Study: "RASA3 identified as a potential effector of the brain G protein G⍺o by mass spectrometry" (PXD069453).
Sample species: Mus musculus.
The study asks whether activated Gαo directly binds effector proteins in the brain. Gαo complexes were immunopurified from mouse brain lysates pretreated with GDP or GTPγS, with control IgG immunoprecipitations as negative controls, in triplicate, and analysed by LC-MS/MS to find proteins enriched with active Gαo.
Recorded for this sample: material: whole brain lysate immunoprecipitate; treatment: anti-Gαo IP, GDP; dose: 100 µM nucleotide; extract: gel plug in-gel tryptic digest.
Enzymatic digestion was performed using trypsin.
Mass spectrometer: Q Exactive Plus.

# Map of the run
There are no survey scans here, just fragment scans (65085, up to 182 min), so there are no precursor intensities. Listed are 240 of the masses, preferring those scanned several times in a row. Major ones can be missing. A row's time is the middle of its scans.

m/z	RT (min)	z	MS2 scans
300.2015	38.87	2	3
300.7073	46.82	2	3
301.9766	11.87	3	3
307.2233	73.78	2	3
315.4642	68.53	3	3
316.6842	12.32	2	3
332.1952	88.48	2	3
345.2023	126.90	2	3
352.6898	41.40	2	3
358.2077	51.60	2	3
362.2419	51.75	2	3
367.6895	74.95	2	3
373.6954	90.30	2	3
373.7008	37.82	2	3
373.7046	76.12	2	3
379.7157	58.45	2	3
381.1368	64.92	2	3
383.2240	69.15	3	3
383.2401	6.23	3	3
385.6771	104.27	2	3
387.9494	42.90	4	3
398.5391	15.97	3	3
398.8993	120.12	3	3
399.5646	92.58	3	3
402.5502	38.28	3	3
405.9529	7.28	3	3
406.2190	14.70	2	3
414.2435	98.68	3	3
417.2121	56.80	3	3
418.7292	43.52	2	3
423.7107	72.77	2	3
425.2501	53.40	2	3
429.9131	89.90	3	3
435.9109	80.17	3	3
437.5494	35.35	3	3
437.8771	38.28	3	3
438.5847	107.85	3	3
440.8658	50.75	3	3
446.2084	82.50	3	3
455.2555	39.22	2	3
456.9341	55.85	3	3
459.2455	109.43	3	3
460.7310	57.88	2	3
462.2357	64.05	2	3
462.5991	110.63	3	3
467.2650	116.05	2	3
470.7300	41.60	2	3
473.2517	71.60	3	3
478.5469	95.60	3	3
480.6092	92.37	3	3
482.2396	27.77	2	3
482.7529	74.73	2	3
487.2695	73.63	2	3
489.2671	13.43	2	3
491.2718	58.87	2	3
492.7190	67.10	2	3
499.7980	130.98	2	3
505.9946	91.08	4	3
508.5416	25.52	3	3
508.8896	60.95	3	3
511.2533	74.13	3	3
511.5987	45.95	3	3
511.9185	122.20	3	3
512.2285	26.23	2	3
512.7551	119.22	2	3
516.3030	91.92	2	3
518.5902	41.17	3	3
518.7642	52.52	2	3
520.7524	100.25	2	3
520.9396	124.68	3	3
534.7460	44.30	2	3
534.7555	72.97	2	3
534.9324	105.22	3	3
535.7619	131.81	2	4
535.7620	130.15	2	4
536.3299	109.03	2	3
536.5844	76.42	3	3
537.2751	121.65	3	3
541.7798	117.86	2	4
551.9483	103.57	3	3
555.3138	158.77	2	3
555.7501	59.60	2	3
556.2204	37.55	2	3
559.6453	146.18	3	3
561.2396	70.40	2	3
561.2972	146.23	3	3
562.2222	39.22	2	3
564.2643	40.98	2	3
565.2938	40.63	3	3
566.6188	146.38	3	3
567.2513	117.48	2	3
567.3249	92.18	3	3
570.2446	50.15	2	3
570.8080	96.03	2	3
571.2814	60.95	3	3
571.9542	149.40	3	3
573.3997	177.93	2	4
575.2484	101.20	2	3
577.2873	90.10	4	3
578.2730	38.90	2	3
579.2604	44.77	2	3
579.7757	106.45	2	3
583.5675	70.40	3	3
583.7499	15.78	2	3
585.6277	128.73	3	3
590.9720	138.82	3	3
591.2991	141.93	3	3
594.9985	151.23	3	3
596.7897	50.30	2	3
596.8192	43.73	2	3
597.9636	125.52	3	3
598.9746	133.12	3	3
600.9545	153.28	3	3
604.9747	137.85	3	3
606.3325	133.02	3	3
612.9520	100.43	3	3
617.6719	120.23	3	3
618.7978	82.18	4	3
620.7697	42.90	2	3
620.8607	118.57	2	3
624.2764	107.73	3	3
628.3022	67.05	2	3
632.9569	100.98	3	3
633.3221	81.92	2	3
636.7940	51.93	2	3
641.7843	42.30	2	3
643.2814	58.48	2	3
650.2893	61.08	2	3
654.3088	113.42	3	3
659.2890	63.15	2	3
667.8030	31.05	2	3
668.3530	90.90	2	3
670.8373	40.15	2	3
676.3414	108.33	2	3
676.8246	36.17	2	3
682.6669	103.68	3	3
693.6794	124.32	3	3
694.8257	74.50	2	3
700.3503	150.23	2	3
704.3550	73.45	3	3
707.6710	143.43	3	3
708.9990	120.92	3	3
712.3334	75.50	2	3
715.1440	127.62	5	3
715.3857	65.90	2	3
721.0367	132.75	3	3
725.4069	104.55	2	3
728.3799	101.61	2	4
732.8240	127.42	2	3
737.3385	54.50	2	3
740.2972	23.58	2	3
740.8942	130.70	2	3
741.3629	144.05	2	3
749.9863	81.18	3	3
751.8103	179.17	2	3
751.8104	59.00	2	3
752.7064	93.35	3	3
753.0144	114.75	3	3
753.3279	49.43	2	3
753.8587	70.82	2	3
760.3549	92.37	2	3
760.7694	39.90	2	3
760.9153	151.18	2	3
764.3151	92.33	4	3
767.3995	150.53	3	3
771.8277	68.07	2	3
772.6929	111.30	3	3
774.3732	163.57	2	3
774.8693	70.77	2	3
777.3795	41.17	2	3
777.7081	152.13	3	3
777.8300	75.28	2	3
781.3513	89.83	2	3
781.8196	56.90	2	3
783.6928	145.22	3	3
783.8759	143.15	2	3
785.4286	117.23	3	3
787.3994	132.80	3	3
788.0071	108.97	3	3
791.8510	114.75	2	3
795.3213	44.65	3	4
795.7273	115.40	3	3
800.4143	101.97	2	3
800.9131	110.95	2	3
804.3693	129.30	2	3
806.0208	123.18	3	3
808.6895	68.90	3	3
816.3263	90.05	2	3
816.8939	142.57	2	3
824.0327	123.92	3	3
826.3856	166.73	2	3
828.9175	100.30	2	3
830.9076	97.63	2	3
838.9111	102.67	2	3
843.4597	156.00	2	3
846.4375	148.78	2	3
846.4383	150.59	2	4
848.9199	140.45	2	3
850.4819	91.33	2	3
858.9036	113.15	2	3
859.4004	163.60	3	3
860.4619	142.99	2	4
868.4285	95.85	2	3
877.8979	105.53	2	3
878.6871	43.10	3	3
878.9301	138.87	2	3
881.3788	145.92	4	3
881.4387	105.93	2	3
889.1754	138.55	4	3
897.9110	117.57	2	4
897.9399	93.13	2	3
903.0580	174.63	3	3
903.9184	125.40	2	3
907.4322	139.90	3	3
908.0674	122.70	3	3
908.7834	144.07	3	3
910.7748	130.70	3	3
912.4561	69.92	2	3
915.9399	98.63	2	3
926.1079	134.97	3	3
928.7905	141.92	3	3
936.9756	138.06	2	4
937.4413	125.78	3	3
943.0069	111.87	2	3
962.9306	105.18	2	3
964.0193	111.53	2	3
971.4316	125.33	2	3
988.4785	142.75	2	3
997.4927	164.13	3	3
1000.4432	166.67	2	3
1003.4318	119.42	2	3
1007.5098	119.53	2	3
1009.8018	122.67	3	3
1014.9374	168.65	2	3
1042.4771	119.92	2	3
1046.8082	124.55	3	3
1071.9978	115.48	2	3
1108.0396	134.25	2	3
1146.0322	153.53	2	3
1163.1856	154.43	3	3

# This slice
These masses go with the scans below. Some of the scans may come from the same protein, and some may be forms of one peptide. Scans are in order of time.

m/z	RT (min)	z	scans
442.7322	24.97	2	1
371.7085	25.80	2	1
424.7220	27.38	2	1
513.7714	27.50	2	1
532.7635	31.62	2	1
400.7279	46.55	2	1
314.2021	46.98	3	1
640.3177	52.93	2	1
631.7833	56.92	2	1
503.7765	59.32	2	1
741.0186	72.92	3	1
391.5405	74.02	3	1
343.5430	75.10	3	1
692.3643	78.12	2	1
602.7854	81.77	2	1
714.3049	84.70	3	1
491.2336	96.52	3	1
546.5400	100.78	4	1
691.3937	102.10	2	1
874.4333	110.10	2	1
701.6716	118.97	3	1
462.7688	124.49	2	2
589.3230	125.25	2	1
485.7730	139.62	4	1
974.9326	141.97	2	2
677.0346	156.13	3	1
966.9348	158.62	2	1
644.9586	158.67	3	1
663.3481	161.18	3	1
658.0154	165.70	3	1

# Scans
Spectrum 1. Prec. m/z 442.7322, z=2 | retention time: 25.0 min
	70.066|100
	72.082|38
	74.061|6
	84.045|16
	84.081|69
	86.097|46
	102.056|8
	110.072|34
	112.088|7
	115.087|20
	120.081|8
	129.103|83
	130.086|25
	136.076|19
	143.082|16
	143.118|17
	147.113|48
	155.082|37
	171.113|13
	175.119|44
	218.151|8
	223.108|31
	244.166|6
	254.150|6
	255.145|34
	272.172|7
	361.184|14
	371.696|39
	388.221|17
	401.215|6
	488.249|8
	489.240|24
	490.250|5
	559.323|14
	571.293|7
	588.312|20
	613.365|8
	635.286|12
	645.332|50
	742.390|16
Interpreted peaks:
  70.066 immonium P
  645.332 y6
  175.119 y1
  371.696 y7++
  72.082 immonium V
  489.240 y4
  588.312 y5
  115.087 a2
  84.045 immonium E-H2O
  742.390 y7
  143.082 b2
  361.184 y3
  102.056 immonium E
  112.088 immonium R-NH3
  254.150 int PGV
Match: AAPGVQGER
Confidence in the match: firm, 99%
Competing matches: none found
From: Proline-rich transmembrane protein 3 (Prrt3, Q6PE13)

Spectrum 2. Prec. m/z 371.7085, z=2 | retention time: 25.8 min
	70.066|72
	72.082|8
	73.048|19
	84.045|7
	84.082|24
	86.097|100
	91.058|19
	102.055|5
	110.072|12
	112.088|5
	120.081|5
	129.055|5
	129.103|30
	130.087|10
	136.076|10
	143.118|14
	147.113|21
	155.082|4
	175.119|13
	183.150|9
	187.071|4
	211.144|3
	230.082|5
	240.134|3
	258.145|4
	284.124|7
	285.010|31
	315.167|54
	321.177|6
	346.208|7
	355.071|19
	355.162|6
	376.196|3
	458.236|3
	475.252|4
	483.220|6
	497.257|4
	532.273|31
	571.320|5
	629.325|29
Interpreted peaks:
  86.097 immonium L/I
  70.066 immonium P
  315.167 y6++
  532.273 y5
  129.103 y1-H2O
  629.325 y6
  84.082 immonium K-NH3
  147.113 y1
  130.087 y1-NH3
  183.150 a2
  284.124 int PGE
  84.045 immonium E-H2O
  346.208 y3
  355.162 int PGEA
  483.220 int PGEAQ
  102.055 immonium E
  155.082 int PG
  258.145 y2-NH3
  187.071 int GE
  475.252 y4
  211.144 b2
Match: LPGEAQK
Confidence in the match: firm, 99%
Competing matches: none found
From: Brefeldin A-inhibited guanine nucleotide-exchange protein 1 (Arfgef1, G3X9K3) (or a close relative)

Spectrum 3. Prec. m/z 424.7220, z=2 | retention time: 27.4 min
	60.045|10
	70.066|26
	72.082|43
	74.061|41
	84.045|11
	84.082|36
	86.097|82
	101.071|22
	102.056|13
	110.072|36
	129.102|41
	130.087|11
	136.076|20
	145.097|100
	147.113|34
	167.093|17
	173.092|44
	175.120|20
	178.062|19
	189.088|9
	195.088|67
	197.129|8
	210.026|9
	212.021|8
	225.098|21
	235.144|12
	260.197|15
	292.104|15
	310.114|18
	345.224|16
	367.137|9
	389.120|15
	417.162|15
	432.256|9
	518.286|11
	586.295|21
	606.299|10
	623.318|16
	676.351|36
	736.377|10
Interpreted peaks:
  145.097 a2
  86.097 immonium L/I
  173.092 b2
  74.061 a1
  129.102 y1-H2O
  676.351 y6
  84.082 immonium K-NH3
  147.113 y1
  260.197 y2
  417.162 int SAEE
  102.056 immonium E
  130.087 y1-NH3
  84.045 immonium E-H2O
  518.286 y4
  60.045 immonium S
Match: TASAEEIK
Confidence in the match: firm, 99%
Competing matches: none found
From: Phospholipase A-2-activating protein (Plaa, P27612)

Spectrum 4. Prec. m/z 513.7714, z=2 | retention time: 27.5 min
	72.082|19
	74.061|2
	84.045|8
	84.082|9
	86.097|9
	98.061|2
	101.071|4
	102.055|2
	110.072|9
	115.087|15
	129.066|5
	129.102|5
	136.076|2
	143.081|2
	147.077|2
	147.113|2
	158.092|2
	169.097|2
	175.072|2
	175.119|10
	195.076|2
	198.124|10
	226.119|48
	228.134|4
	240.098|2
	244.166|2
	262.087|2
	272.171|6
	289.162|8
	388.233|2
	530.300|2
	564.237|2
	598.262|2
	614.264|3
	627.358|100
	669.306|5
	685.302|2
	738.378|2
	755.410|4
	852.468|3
Interpreted peaks:
  627.358 y7
  175.119 y1
  84.045 immonium Q-NH3
  755.410 y8
  101.071 immonium Q
  852.468 y9
  147.077 a2
  530.300 y6
  158.092 y1-NH3
  175.072 b2
  738.378 y8-NH3
  388.233 y4
Match: SSPQPAAAAAR
Confidence in the match: firm, 99%
Competing matches: none found
From: RIKEN cDNA B630019K06 gene (B630019K06Rik, Q7TNS5)

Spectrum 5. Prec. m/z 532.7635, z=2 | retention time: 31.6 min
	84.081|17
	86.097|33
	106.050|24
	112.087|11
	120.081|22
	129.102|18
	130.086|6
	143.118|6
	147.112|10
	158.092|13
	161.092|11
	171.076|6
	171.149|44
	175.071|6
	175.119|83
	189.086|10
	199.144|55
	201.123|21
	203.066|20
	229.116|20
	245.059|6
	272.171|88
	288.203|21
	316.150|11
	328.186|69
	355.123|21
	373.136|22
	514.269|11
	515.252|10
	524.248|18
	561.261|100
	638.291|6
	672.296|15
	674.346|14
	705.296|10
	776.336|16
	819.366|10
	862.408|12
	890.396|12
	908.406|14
Interpreted peaks:
  175.119 y1
  120.081 immonium F
  524.248 p-NH3++
  672.296 b6
  908.406 y8
  158.092 y1-NH3
  890.396 b8
  862.408 a8
  112.087 immonium R-NH3
  819.366 b7
Match: REEGEAFAR
Confidence in the match: good, 90%
Competing matches: none found
From: Ras-related protein Rab-2B (Rab2b, P59279)

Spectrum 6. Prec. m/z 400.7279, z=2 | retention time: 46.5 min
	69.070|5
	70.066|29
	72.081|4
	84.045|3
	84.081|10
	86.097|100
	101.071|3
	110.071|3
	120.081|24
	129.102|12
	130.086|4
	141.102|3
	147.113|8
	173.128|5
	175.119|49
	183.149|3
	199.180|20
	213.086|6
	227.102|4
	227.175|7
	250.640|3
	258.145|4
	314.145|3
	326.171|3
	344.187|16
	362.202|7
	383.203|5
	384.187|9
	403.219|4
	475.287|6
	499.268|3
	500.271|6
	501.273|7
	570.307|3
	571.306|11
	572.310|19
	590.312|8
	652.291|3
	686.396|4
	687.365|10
Interpreted peaks:
  86.097 immonium L/I
  70.066 immonium P
  344.187 y6++
  129.102 y1-H2O
  687.365 y6
  84.081 immonium K-NH3
  590.312 y5
  147.113 y1
  362.202 y3
  213.086 int PD
  475.287 y4
  130.086 y1-NH3
  258.145 y2-NH3
  326.171 b3
  101.071 immonium Q
  84.045 immonium Q-NH3
  183.149 a2
Match: IPDISQK
Confidence in the match: good, 90%
Competing matches: none found
From: SH3-containing GRB2-like protein 3-interacting protein 1 (Sgip1, Q8VD37)

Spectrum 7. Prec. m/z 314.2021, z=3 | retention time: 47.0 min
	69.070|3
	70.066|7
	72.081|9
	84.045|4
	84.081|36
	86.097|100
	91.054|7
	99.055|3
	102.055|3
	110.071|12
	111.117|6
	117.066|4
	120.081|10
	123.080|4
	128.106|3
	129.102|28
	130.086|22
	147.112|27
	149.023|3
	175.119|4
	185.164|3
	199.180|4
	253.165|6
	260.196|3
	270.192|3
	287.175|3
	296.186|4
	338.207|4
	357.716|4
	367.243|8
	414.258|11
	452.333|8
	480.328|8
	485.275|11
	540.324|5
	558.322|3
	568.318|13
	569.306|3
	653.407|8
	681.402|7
Interpreted peaks:
  86.097 immonium L/I
  84.081 immonium K-NH3
  129.102 y1-H2O
  147.112 y1
  130.086 y1-NH3
  414.258 y7++
  653.407 a6
  367.243 int LRP
  480.328 b4
  452.333 a4
  70.066 immonium P
  681.402 b6
  357.716 y6++
  199.180 a2
  270.192 int LR
  558.322 y5
  260.196 y2
Match: LLRPNSLK
Confidence in the match: firm, 99%
Competing matches: none found
From: MAP kinase-activating death domain protein (Madd, Q80U28)

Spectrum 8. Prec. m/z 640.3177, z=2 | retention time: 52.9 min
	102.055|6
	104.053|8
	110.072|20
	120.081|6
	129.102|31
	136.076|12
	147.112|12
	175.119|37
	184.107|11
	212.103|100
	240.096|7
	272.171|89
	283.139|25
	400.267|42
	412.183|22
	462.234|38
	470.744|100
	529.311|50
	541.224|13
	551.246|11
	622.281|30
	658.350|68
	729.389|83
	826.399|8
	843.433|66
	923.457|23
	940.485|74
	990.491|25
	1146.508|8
Interpreted peaks:
  212.103 int PN
  470.744 y8++
  272.171 y2
  729.389 y6
  940.485 y8
  658.350 y5
  843.433 y7
  529.311 y4
  400.267 y3
  462.234 y8-NH3++
  175.119 y1
  622.281 b6
  283.139 int PNA
  923.457 y8-NH3
  412.183 int PNAE
  541.224 int PNAEE
  184.107 int PN-CO
  551.246 b5
  826.399 y7-NH3
  102.055 immonium E
Match: [Gln->pyro-Glu]-QDLPNAEEKPR
Confidence in the match: firm, 99%
Competing matches: none found
From: Heat shock protein 105 kDa (Hsph1, Q61699)

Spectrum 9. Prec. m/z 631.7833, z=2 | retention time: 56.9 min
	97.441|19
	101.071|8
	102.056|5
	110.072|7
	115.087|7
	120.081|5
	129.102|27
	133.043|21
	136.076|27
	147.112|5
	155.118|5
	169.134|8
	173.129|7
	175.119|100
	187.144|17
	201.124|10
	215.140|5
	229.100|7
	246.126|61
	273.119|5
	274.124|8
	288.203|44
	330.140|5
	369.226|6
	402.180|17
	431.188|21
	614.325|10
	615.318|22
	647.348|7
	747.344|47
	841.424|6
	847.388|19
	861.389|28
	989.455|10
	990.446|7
Interpreted peaks:
  175.119 y1
  246.126 a2
  747.344 y6
  288.203 y2
  861.389 y7
  133.043 a1
  402.180 b3
  989.455 y8
  274.124 b2
  101.071 immonium Q
Match: C[Carbamidomethyl]LQNPC[Carbamidomethyl]SDIR
Confidence in the match: firm, 99%
Competing matches: none found
From: Stalled ribosome sensor GCN1 (Gcn1, E9PVA8)

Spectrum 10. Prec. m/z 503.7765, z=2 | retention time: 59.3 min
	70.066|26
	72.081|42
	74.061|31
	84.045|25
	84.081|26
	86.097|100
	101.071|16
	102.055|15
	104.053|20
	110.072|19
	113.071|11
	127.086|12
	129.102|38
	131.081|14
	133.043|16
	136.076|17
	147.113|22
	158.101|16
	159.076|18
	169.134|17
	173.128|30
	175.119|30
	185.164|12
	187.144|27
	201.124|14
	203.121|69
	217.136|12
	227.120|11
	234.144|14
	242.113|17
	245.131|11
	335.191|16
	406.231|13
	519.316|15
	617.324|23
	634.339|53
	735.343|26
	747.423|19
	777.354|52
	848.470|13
Interpreted peaks:
  86.097 immonium L/I
  634.339 y6
  129.102 y1-H2O
  74.061 immonium T
  84.081 immonium K-NH3
  147.113 y1
  747.423 y7
  159.076 b2
  242.113 b3-H2O
  335.191 y3
  519.316 y5
  131.081 a2
  234.144 y2
  406.231 y4
  848.470 y8
Match: GTTLDLATSK
Confidence in the match: firm, 99%
Competing matches: none found
From: Protein deacetylase HDAC6 (Hdac6, Q9Z2V5)

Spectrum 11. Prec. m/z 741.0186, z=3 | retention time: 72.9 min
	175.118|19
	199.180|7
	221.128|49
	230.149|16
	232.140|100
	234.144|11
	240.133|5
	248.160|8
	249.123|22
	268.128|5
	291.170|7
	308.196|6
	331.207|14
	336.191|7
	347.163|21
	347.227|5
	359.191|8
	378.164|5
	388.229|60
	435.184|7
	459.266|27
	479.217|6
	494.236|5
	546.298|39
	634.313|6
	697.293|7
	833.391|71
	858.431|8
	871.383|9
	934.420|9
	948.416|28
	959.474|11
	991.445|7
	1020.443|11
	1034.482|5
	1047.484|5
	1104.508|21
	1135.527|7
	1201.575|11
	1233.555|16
Interpreted peaks:
  232.140 y2
  388.229 y4
  546.298 y6
  459.266 y5
  175.118 y1
  230.149 b2
  331.207 y3
  1201.575 b11
  1020.443 y10
  934.420 b8
  359.191 b3
  991.445 b9
  697.293 y7
  634.313 b5
Match: TKEQFGQDGPISVHC[Trioxidation]SAGVGR
Confidence in the match: good, 90%
Competing matches: none found
From: Receptor-type tyrosine-protein phosphatase S (Ptprs, B0V2N1) (or a close relative)

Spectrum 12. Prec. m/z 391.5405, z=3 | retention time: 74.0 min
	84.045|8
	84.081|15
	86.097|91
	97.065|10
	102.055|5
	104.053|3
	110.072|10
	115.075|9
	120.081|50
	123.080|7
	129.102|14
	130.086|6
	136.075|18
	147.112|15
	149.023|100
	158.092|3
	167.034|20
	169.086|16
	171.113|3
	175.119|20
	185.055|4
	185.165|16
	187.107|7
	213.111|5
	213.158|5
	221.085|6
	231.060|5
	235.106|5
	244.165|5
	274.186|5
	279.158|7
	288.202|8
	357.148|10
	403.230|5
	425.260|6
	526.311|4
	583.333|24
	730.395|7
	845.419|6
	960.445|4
Interpreted peaks:
  86.097 immonium L/I
  120.081 immonium F
  583.333 y5
  175.119 y1
  185.165 a2
  110.072 immonium H
  288.202 y2
  730.395 y6
  845.419 y7
  425.260 y3
  213.158 b2
  231.060 int DD
  526.311 y4
  960.445 y8
  158.092 y1-NH3
Match: IVDDFGTHLR
Confidence in the match: firm, 99%
Competing matches: none found
From: Sorting nexin-13 (Snx13, Q6PHS6)

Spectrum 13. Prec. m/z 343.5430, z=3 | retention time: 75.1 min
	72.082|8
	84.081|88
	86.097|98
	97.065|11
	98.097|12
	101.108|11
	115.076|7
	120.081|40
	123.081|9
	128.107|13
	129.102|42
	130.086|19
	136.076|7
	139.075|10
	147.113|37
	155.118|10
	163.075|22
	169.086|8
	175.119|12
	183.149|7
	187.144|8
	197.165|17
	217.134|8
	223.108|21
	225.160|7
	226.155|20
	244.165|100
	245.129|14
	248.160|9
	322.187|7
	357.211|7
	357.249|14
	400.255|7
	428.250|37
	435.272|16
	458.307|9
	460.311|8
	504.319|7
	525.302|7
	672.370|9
Interpreted peaks:
  244.165 y2
  86.097 immonium L/I
  84.081 immonium K-NH3
  129.102 y1-H2O
  120.081 immonium F
  428.250 b4
  147.113 y1
  226.155 y2-H2O
  130.086 y1-NH3
  245.129 int PF
  357.249 y3
  101.108 a1
  672.370 b6
  72.082 immonium V
  217.134 int PF-CO
  504.319 y4
  400.255 a4
  525.302 b5
  357.211 b3
Match: KVEAPFIPK
Confidence in the match: firm, 99%
Competing matches: none found
From: cAMP-dependent protein kinase catalytic subunit alpha (Prkaca, P05132) (or a close relative)

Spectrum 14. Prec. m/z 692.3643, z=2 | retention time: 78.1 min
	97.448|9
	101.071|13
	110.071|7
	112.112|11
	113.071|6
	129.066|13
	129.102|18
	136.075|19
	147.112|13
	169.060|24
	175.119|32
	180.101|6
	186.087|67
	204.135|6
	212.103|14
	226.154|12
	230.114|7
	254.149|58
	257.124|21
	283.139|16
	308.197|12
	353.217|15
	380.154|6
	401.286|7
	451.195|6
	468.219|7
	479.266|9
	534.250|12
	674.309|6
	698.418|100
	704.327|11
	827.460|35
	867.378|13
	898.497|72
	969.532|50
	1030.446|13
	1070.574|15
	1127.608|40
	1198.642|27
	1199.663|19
Interpreted peaks:
  698.418 y6
  898.497 y8
  186.087 b2
  969.532 y9
  1127.608 y11
  827.460 y7
  175.119 y1
  1198.642 y12
  169.060 b2-NH3
  257.124 b3
  1070.574 y10
  212.103 int AGT-H2O
  101.071 immonium Q
  129.066 int AG
  468.219 b6-H2O
  401.286 y3
  230.114 int AGT
Match: GQAGTAAEPAELIR
Confidence in the match: firm, 99%
Competing matches: none found
From: Tetratricopeptide repeat protein 9A (Ttc9, Q3V038)

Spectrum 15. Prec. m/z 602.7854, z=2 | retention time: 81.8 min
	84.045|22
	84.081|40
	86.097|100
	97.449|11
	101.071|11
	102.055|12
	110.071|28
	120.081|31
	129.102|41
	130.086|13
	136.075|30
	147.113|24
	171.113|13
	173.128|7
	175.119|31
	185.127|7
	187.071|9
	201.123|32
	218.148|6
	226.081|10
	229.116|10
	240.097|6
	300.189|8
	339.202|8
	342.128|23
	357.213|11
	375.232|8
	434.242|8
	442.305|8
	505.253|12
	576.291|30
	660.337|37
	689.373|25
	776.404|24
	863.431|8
Interpreted peaks:
  86.097 immonium L/I
  175.119 y1
  576.291 y5
  689.373 y6
  776.404 y7
  342.128 b3
  84.045 a1
  505.253 y4
  102.055 immonium E
  101.071 immonium Q
  863.431 y8
Match: [Gln->pyro-Glu]-QETSSLAC[Carbamidomethyl]GLR
Confidence in the match: firm, 99%
Competing matches: none found
From: Brefeldin A-inhibited guanine nucleotide-exchange protein 1 (Arfgef1, G3X9K3)

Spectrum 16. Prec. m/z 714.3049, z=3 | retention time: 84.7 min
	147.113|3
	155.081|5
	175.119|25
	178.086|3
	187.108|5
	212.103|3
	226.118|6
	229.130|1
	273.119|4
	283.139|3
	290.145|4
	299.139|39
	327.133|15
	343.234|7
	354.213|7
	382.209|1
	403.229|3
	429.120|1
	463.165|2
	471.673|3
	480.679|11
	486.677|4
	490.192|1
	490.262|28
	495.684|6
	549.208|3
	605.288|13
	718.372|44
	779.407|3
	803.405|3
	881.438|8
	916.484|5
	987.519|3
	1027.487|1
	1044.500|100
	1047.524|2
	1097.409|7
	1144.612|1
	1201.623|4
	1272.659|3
Interpreted peaks: no assignments
Match: no confident match
Several fragments fit a peptide of similar m/z: GPAGVELNSMQPVK (2+, m/z 713.87): y1 147.113, b2 155.081, b3 226.118, b4 283.139, y3 343.234, b5 382.209, y7 803.405, y11 1201.623, y12 1272.659

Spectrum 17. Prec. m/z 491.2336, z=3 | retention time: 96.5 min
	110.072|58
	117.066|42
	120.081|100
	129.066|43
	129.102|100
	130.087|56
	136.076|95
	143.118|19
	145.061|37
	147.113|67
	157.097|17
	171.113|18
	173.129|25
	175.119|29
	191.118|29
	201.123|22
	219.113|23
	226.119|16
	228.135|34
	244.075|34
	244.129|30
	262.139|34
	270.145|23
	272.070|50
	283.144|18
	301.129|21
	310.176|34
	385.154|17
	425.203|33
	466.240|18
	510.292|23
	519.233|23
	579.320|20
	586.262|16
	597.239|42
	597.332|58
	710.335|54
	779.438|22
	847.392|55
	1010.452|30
Interpreted peaks:
  129.102 y1-H2O
  120.081 immonium F
  136.076 immonium Y
  147.113 y1
  110.072 immonium H
  130.087 y1-NH3
  847.392 y7
  710.335 y6
  117.066 a2
  145.061 b2
  228.135 int GVA
  262.139 y2
  425.203 y3
  244.129 b3
  1010.452 y8
  191.118 int AF-CO
  519.233 int AFYH
  219.113 int AF
  301.129 int YH
  143.118 int VA-CO
  171.113 int VA
  157.097 int GV
  226.119 b3-H2O
Match: SGVAFYHLGDYDK
Confidence in the match: firm, 99%
Competing matches: none found
From: Tetratricopeptide repeat protein 9A (Ttc9, Q3V038)

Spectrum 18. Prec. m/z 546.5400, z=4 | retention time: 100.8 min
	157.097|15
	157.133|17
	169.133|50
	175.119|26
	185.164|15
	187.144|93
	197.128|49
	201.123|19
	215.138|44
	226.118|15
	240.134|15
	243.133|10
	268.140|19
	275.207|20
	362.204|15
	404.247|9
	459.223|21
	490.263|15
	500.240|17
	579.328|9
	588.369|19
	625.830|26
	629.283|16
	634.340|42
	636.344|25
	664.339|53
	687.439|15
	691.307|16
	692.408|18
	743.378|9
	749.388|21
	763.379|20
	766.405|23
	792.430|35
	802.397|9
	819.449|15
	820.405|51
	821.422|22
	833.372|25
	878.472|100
Interpreted peaks:
  664.339 b6
  820.405 y7
  634.340 y5
  792.430 b7
  625.830 b11++
  636.344 a6
  766.405 b14-H2O++
  459.223 int PVFD
  763.379 y6
  275.207 y2
  268.140 b2
  802.397 y7-H2O
  404.247 y3
Match: [Gln->pyro-Glu]-QRPEGIKPVFDLGETEEKK
Confidence in the match: firm, 99%
Competing matches: none found
From: MAP kinase-activating death domain protein (Madd, Q80U28)

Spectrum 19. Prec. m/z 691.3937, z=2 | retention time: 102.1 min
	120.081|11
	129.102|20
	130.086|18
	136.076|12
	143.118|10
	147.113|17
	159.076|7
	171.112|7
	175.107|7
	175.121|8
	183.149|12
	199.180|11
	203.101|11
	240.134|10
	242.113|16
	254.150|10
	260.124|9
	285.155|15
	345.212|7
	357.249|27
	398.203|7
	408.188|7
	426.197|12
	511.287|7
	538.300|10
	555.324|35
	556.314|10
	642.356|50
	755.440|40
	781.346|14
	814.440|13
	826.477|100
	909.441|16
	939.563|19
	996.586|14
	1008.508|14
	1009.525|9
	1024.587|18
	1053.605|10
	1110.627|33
Interpreted peaks:
  826.477 y8
  642.356 y6
  755.440 y7
  555.324 y5
  1110.627 y11
  939.563 y9
  285.155 int IGN
  426.197 b5-NH3
  556.314 b6
  1053.605 y10
  538.300 b6-H2O
  143.118 int IG-CO
  254.150 b3-H2O
  175.121 y1
  159.076 b2
  171.112 int IG
Match: ASIGNIALSPSPVR
Confidence in the match: firm, 99%
Competing matches: none found
From: SH3-containing GRB2-like protein 3-interacting protein 1 (Sgip1, Q8VD37)

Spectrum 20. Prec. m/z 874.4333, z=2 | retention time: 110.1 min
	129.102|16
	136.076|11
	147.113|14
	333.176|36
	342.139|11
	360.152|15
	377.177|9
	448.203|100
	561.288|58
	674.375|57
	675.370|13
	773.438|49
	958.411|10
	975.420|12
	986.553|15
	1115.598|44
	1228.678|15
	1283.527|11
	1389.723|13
Interpreted peaks:
  448.203 y4
  561.288 y5
  674.375 y6
  773.438 y7
  1115.598 y10
  333.176 y3
  129.102 y1-H2O
  360.152 b4
  986.553 y9
  1228.678 y11
  147.113 y1
  975.420 b9
  342.139 b4-H2O
Match: SGTNC[Carbamidomethyl]LENVVILN[Deamidated]GEK
Confidence in the match: firm, 99%
Competing matches: none found
From: Brefeldin A-inhibited guanine nucleotide-exchange protein 1 (Arfgef1, G3X9K3)

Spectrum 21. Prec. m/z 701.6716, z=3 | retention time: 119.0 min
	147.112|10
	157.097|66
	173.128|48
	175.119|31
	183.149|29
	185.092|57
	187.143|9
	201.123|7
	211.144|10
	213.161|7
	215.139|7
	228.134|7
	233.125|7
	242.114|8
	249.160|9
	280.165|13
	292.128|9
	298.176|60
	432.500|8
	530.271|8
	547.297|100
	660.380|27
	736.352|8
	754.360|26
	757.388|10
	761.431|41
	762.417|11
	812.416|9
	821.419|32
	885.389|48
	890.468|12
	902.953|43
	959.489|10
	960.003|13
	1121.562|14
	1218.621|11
Interpreted peaks:
  547.297 y5
  885.389 b8
  761.431 y7
  175.119 y1
  183.149 int LP-CO
  660.380 y6
  754.360 b7
  1121.562 y11
  890.468 y8
  1218.621 y12
  211.144 int LP
  959.489 y9-H2O
  187.143 int TL-CO
  736.352 b7-H2O
  242.114 int PGS
  530.271 y5-NH3
  215.139 int TL
  201.123 a2
Match: EVHGISMMPGSSETLPAGFR
Confidence in the match: good, 90%
Competing matches: none found
From: Liprin-alpha-2 (Ppfia2, Q8BSS9)

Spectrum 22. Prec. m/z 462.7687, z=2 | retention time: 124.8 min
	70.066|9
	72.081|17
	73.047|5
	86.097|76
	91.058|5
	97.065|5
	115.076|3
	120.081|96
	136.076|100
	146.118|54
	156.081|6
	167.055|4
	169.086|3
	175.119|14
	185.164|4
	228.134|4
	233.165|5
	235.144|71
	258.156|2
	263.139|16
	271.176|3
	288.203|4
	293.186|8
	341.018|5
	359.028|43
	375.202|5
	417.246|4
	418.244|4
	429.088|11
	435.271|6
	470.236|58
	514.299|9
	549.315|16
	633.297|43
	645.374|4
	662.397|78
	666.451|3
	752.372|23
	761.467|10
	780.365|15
Interpreted peaks:
  136.076 immonium Y
  120.081 immonium F
  662.397 y5
  86.097 immonium L/I
  235.144 a2
  72.081 immonium V
  263.139 b2
  549.315 y4
  175.119 y1
  761.467 y6
  435.271 y3
  375.202 int LNF
  228.134 int LN
  418.244 y3-NH3
  645.374 y5-NH3
  288.203 y2
  271.176 y2-NH3
Match: YVLNFLR
Confidence in the match: firm, 99%
Competing matches: none found
From: BTB/POZ domain-containing protein KCTD6 (Kctd6, Q8BNL5)

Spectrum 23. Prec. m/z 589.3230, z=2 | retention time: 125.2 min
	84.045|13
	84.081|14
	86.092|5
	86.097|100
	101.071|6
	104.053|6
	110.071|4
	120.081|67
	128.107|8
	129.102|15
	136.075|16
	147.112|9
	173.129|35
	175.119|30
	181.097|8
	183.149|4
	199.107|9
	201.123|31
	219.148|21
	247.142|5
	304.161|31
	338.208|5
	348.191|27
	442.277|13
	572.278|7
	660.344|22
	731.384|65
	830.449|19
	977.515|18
Interpreted peaks:
  86.097 immonium L/I
  120.081 immonium F
  731.384 y7
  173.129 a2
  201.123 b2
  175.119 y1
  348.191 b3
  660.344 y6
  219.148 int FV-CO
  830.449 y8
  977.515 y9
  442.277 y4
  104.053 immonium M
  247.142 int FV
Match: SLFVASMGPLR
Confidence in the match: firm, 99%
Competing matches: none found
From: RIKEN cDNA B630019K06 gene (B630019K06Rik, Q7TNS5)

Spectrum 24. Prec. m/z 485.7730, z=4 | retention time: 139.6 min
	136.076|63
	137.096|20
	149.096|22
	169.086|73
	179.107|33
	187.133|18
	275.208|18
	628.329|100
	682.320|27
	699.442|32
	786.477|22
Interpreted peaks:
  628.329 b6
  699.442 y6
  786.477 y7
  275.208 y2
Match: DGLKDVVDALQSPLVDKK
Confidence in the match: tentative, 60%
Competing matches: something unlisted, tentative, 40%
From: Acyl-coenzyme A thioesterase 1 (Acot1, O55137), if the peptide is right

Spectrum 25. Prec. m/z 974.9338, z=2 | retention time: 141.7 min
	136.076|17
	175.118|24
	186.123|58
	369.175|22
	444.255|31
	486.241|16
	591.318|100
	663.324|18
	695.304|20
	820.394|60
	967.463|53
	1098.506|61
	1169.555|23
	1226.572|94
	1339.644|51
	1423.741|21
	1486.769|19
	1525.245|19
Interpreted peaks:
  591.318 y5
  1226.572 y12
  1098.506 y10
  820.394 y8
  967.463 y9
  1339.644 y13
  444.255 y4
  175.118 y1
  1169.555 y11
  136.076 immonium Y
Match: YPDSM[Oxidation]LGAMFGGDFPTAR
Confidence in the match: firm, 99%
Competing matches: none found
From: BTB/POZ domain-containing protein KCTD6 (Kctd6, Q8BNL5)

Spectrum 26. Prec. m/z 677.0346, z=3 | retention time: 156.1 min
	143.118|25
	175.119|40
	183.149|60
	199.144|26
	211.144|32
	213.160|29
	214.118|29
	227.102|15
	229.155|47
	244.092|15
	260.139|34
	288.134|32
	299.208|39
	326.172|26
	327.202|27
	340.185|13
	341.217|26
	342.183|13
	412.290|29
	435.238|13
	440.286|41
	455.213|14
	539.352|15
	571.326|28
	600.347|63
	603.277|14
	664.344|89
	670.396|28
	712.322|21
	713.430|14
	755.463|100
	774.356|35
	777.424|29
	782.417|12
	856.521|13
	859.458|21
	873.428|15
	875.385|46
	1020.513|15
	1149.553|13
Interpreted peaks:
  664.344 y5
  600.347 y5-CH4SO
  440.286 b5
  175.119 y1
  299.208 a4
  214.118 b3
  777.424 y6
  412.290 a5
  670.396 b7
  327.202 b4
  341.217 int GGIL
  1020.513 y8
  539.352 b6
  713.430 y6-CH4SO
  455.213 int PIED
  340.185 int PIE
  1149.553 y9
  435.238 y3
  342.183 int MPI
Match: VGGILVMPIEDQLTQIM[Oxidation]R
Confidence in the match: firm, 99%
Competing matches: none found
From: Protein-L-isoaspartate O-methyltransferase domain-containing protein 1 (Pcmtd1, P59913)

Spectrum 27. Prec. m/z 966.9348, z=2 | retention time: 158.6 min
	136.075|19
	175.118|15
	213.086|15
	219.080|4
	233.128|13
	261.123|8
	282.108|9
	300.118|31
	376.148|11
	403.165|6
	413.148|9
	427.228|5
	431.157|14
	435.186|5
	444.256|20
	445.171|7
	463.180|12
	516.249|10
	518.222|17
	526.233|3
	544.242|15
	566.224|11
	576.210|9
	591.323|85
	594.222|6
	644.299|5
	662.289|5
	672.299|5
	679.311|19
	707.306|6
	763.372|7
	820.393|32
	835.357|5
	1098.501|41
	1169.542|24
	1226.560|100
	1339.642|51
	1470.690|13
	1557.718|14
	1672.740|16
Against scan 25, this peptide measures about 16.00 Da lighter. Recurring here: scan 25's y1, y4, y5, y8, y10, y11, y12 and y13.
Interpreted peaks:
  1226.560 y12
  591.323 y5
  1339.642 y13
  1098.501 y10
  820.393 y8
  300.118 int PDS
  1169.542 y11
  444.256 y4
  136.075 immonium Y
  679.311 a6
  1672.740 y16
  175.118 y1
  544.242 int PDSML
  213.086 int PD
  431.157 int PDSM
  1557.718 y15
  1470.690 y14
  233.128 a2
  463.180 b4
  566.224 a5
  376.148 b3
  282.108 int PDS-H2O
  576.210 b5-H2O
  261.123 b2
  445.171 b4-H2O
  763.372 y7
  594.222 b5
  707.306 b6
  835.357 b8
  427.228 y4-NH3
  435.186 a4
  219.080 int SM
Match: YPDSMLGAMFGGDFPTAR
Confidence in the match: firm, 99%
Competing matches: none found
From: BTB/POZ domain-containing protein KCTD6 (Kctd6, Q8BNL5)

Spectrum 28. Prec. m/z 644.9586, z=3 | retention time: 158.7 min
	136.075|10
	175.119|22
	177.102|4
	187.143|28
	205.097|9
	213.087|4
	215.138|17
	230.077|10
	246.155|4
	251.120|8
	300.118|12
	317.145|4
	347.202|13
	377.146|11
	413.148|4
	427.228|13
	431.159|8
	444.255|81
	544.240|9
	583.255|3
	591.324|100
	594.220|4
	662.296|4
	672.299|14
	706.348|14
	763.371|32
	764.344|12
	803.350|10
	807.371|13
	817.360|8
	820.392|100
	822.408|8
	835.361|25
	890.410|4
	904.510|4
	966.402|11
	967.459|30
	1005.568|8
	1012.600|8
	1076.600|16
Same neutral mass as scan 27, at another charge and at about the same time. Recurring here: scan 27's b5, b8, y1, y4, y5, y7 and y8.
Interpreted peaks:
  820.392 y8
  591.324 y5
  444.255 y4
  763.371 y7
  967.459 y9
  835.361 b8
  175.119 y1
  706.348 y6
  427.228 y4-NH3
  347.202 y3
  807.371 a8
  300.118 int PDS
  966.402 b9
  377.146 int FGGD
  230.077 int GGD
  136.075 immonium Y
  544.240 int PDSML
  205.097 int FG
  431.159 int PDSM
  817.360 b8-H2O
  177.102 int FG-CO
  594.220 b5
  213.087 int PD
  246.155 y2
Match: YPDSMLGAMFGGDFPTAR
Confidence in the match: firm, 99%
Competing matches: none found
From: BTB/POZ domain-containing protein KCTD6 (Kctd6, Q8BNL5)

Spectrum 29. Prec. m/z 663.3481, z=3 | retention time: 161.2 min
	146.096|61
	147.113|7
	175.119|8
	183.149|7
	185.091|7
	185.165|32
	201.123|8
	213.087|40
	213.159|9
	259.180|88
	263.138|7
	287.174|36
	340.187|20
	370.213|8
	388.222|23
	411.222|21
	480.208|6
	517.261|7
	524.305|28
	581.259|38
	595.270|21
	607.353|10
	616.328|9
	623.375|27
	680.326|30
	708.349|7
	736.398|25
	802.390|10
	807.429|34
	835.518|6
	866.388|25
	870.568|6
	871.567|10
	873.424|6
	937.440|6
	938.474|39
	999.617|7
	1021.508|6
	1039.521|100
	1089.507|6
Interpreted peaks:
  581.259 y5
  185.165 a2
  680.326 y6
  524.305 int PLEAL
  623.375 b6
  866.388 y8
  411.222 int PLEA
  340.187 int PLE
  802.390 y8-CH4SO
  213.159 b2
  616.328 y6-CH4SO
  517.261 y5-CH4SO
  147.113 y1
  480.208 y4
  873.424 y9-CH4SO
  1089.507 y11-CH4SO
Match: VLPLEALVTDAGEVTEM[Oxidation]GK
Confidence in the match: firm, 99%
Competing matches: none found
From: Stalled ribosome sensor GCN1 (Gcn1, E9PVA8)

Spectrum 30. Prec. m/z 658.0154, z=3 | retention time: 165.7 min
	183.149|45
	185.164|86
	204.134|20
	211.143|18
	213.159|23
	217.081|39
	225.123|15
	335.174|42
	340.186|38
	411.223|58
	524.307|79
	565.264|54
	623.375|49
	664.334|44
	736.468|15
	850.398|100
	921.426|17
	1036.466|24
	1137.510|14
Compared with scan 29, the neutral mass is about 16.00 Da lighter. Recurring here: scan 29's b2 and b6. Moved by the same mass: scan 29's y5 to 565.264, y6 to 664.334, y8 to 850.398.
Interpreted peaks:
  850.398 y8
  185.164 a2
  524.307 int PLEAL
  411.223 int PLEA
  565.264 y5
  623.375 b6
  183.149 int LP-CO
  664.334 y6
  335.174 y3
  217.081 int TD
  340.186 int PLE
  1036.466 y10
  213.159 b2
  204.134 y2
  211.143 int LP
  921.426 y9
  736.468 b7
  1137.510 y11
Match: VLPLEALVTDAGEVTEMGK
Confidence in the match: firm, 99%
Competing matches: none found
From: Stalled ribosome sensor GCN1 (Gcn1, E9PVA8)

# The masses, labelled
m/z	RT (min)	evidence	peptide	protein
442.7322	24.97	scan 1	AAPGVQGER	Prrt3
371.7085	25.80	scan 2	LPGEAQK	Arfgef1 (or a close relative)
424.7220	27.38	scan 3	TASAEEIK	Plaa
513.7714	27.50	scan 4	SSPQPAAAAAR	RIKEN cDNA B630019K06 gene (Q7TNS5)
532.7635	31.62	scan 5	REEGEAFAR	Rab2b
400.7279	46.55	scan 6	IPDISQK	Sgip1
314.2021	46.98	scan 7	LLRPNSLK	Madd
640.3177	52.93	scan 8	[Gln->pyro-Glu]-QDLPNAEEKPR	Hsph1
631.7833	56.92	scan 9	C[Carbamidomethyl]LQNPC[Carbamidomethyl]SDIR	Gcn1
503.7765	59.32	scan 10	GTTLDLATSK	Hdac6
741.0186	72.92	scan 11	TKEQFGQDGPISVHC[Trioxidation]SAGVGR	Ptprs (or a close relative)
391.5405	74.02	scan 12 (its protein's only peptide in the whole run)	IVDDFGTHLR	Snx13 (rests on one peptide)
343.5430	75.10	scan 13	KVEAPFIPK	Prkaca (or a close relative)
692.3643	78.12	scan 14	GQAGTAAEPAELIR	Ttc9
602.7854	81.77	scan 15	[Gln->pyro-Glu]-QETSSLAC[Carbamidomethyl]GLR	Arfgef1
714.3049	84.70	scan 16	unknown	-
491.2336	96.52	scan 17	SGVAFYHLGDYDK	Ttc9
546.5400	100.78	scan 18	[Gln->pyro-Glu]-QRPEGIKPVFDLGETEEKK	Madd
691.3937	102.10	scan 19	ASIGNIALSPSPVR	Sgip1
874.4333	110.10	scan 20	SGTNC[Carbamidomethyl]LENVVILN[Deamidated]GEK	Arfgef1
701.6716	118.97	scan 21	EVHGISMMPGSSETLPAGFR	Ppfia2
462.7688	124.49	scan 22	YVLNFLR	Kctd6
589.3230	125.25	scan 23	SLFVASMGPLR	RIKEN cDNA B630019K06 gene (Q7TNS5)
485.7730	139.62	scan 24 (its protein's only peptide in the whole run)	DGLKDVVDALQSPLVDKK (uncertain)	Acot1, if the peptide is right (rests on one peptide)
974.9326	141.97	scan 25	YPDSM[Oxidation]LGAMFGGDFPTAR	Kctd6
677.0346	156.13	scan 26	VGGILVMPIEDQLTQIM[Oxidation]R	Pcmtd1
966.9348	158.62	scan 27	YPDSMLGAMFGGDFPTAR	Kctd6
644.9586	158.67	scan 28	YPDSMLGAMFGGDFPTAR	Kctd6
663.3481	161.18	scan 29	VLPLEALVTDAGEVTEM[Oxidation]GK	Gcn1
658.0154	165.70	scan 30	VLPLEALVTDAGEVTEMGK	Gcn1

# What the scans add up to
- Scans 2, 15 and 20: 3 peptides of Brefeldin A-inhibited guanine nucleotide-exchange protein 1 (Arfgef1, G3X9K3). These scans cover residues 787-793, 1496-1511 and 1719-1729 of its 1846 residues. 1 of the peptides could also come from a close relative.
- Scans 4 and 23: 2 peptides of RIKEN cDNA B630019K06 gene (B630019K06Rik, Q7TNS5). These scans cover residues 41-51 and 158-168 of its 333 residues.
- Scans 6 and 19: 2 peptides of SH3-containing GRB2-like protein 3-interacting protein 1 (Sgip1, Q8VD37). These scans cover residues 141-154 and 734-740 of its 806 residues.
- Scans 7 and 18: 2 peptides of MAP kinase-activating death domain protein (Madd, Q80U28). These scans cover residues 807-814 and 1137-1155 of its 1577 residues.
- Scans 9, 29 and 30: 2 peptides of Stalled ribosome sensor GCN1 (Gcn1, E9PVA8). These scans cover residues 617-635 and 2558-2567 of its 2671 residues.
- Scans 14 and 17: 2 peptides of Tetratricopeptide repeat protein 9A (Ttc9, Q3V038). These scans cover residues 41-54 and 167-179 of its 219 residues.
- Scans 22, 25, 27 and 28: 2 peptides of BTB/POZ domain-containing protein KCTD6 (Kctd6, Q8BNL5). These scans cover residues 33-50 and 67-73 of its 237 residues.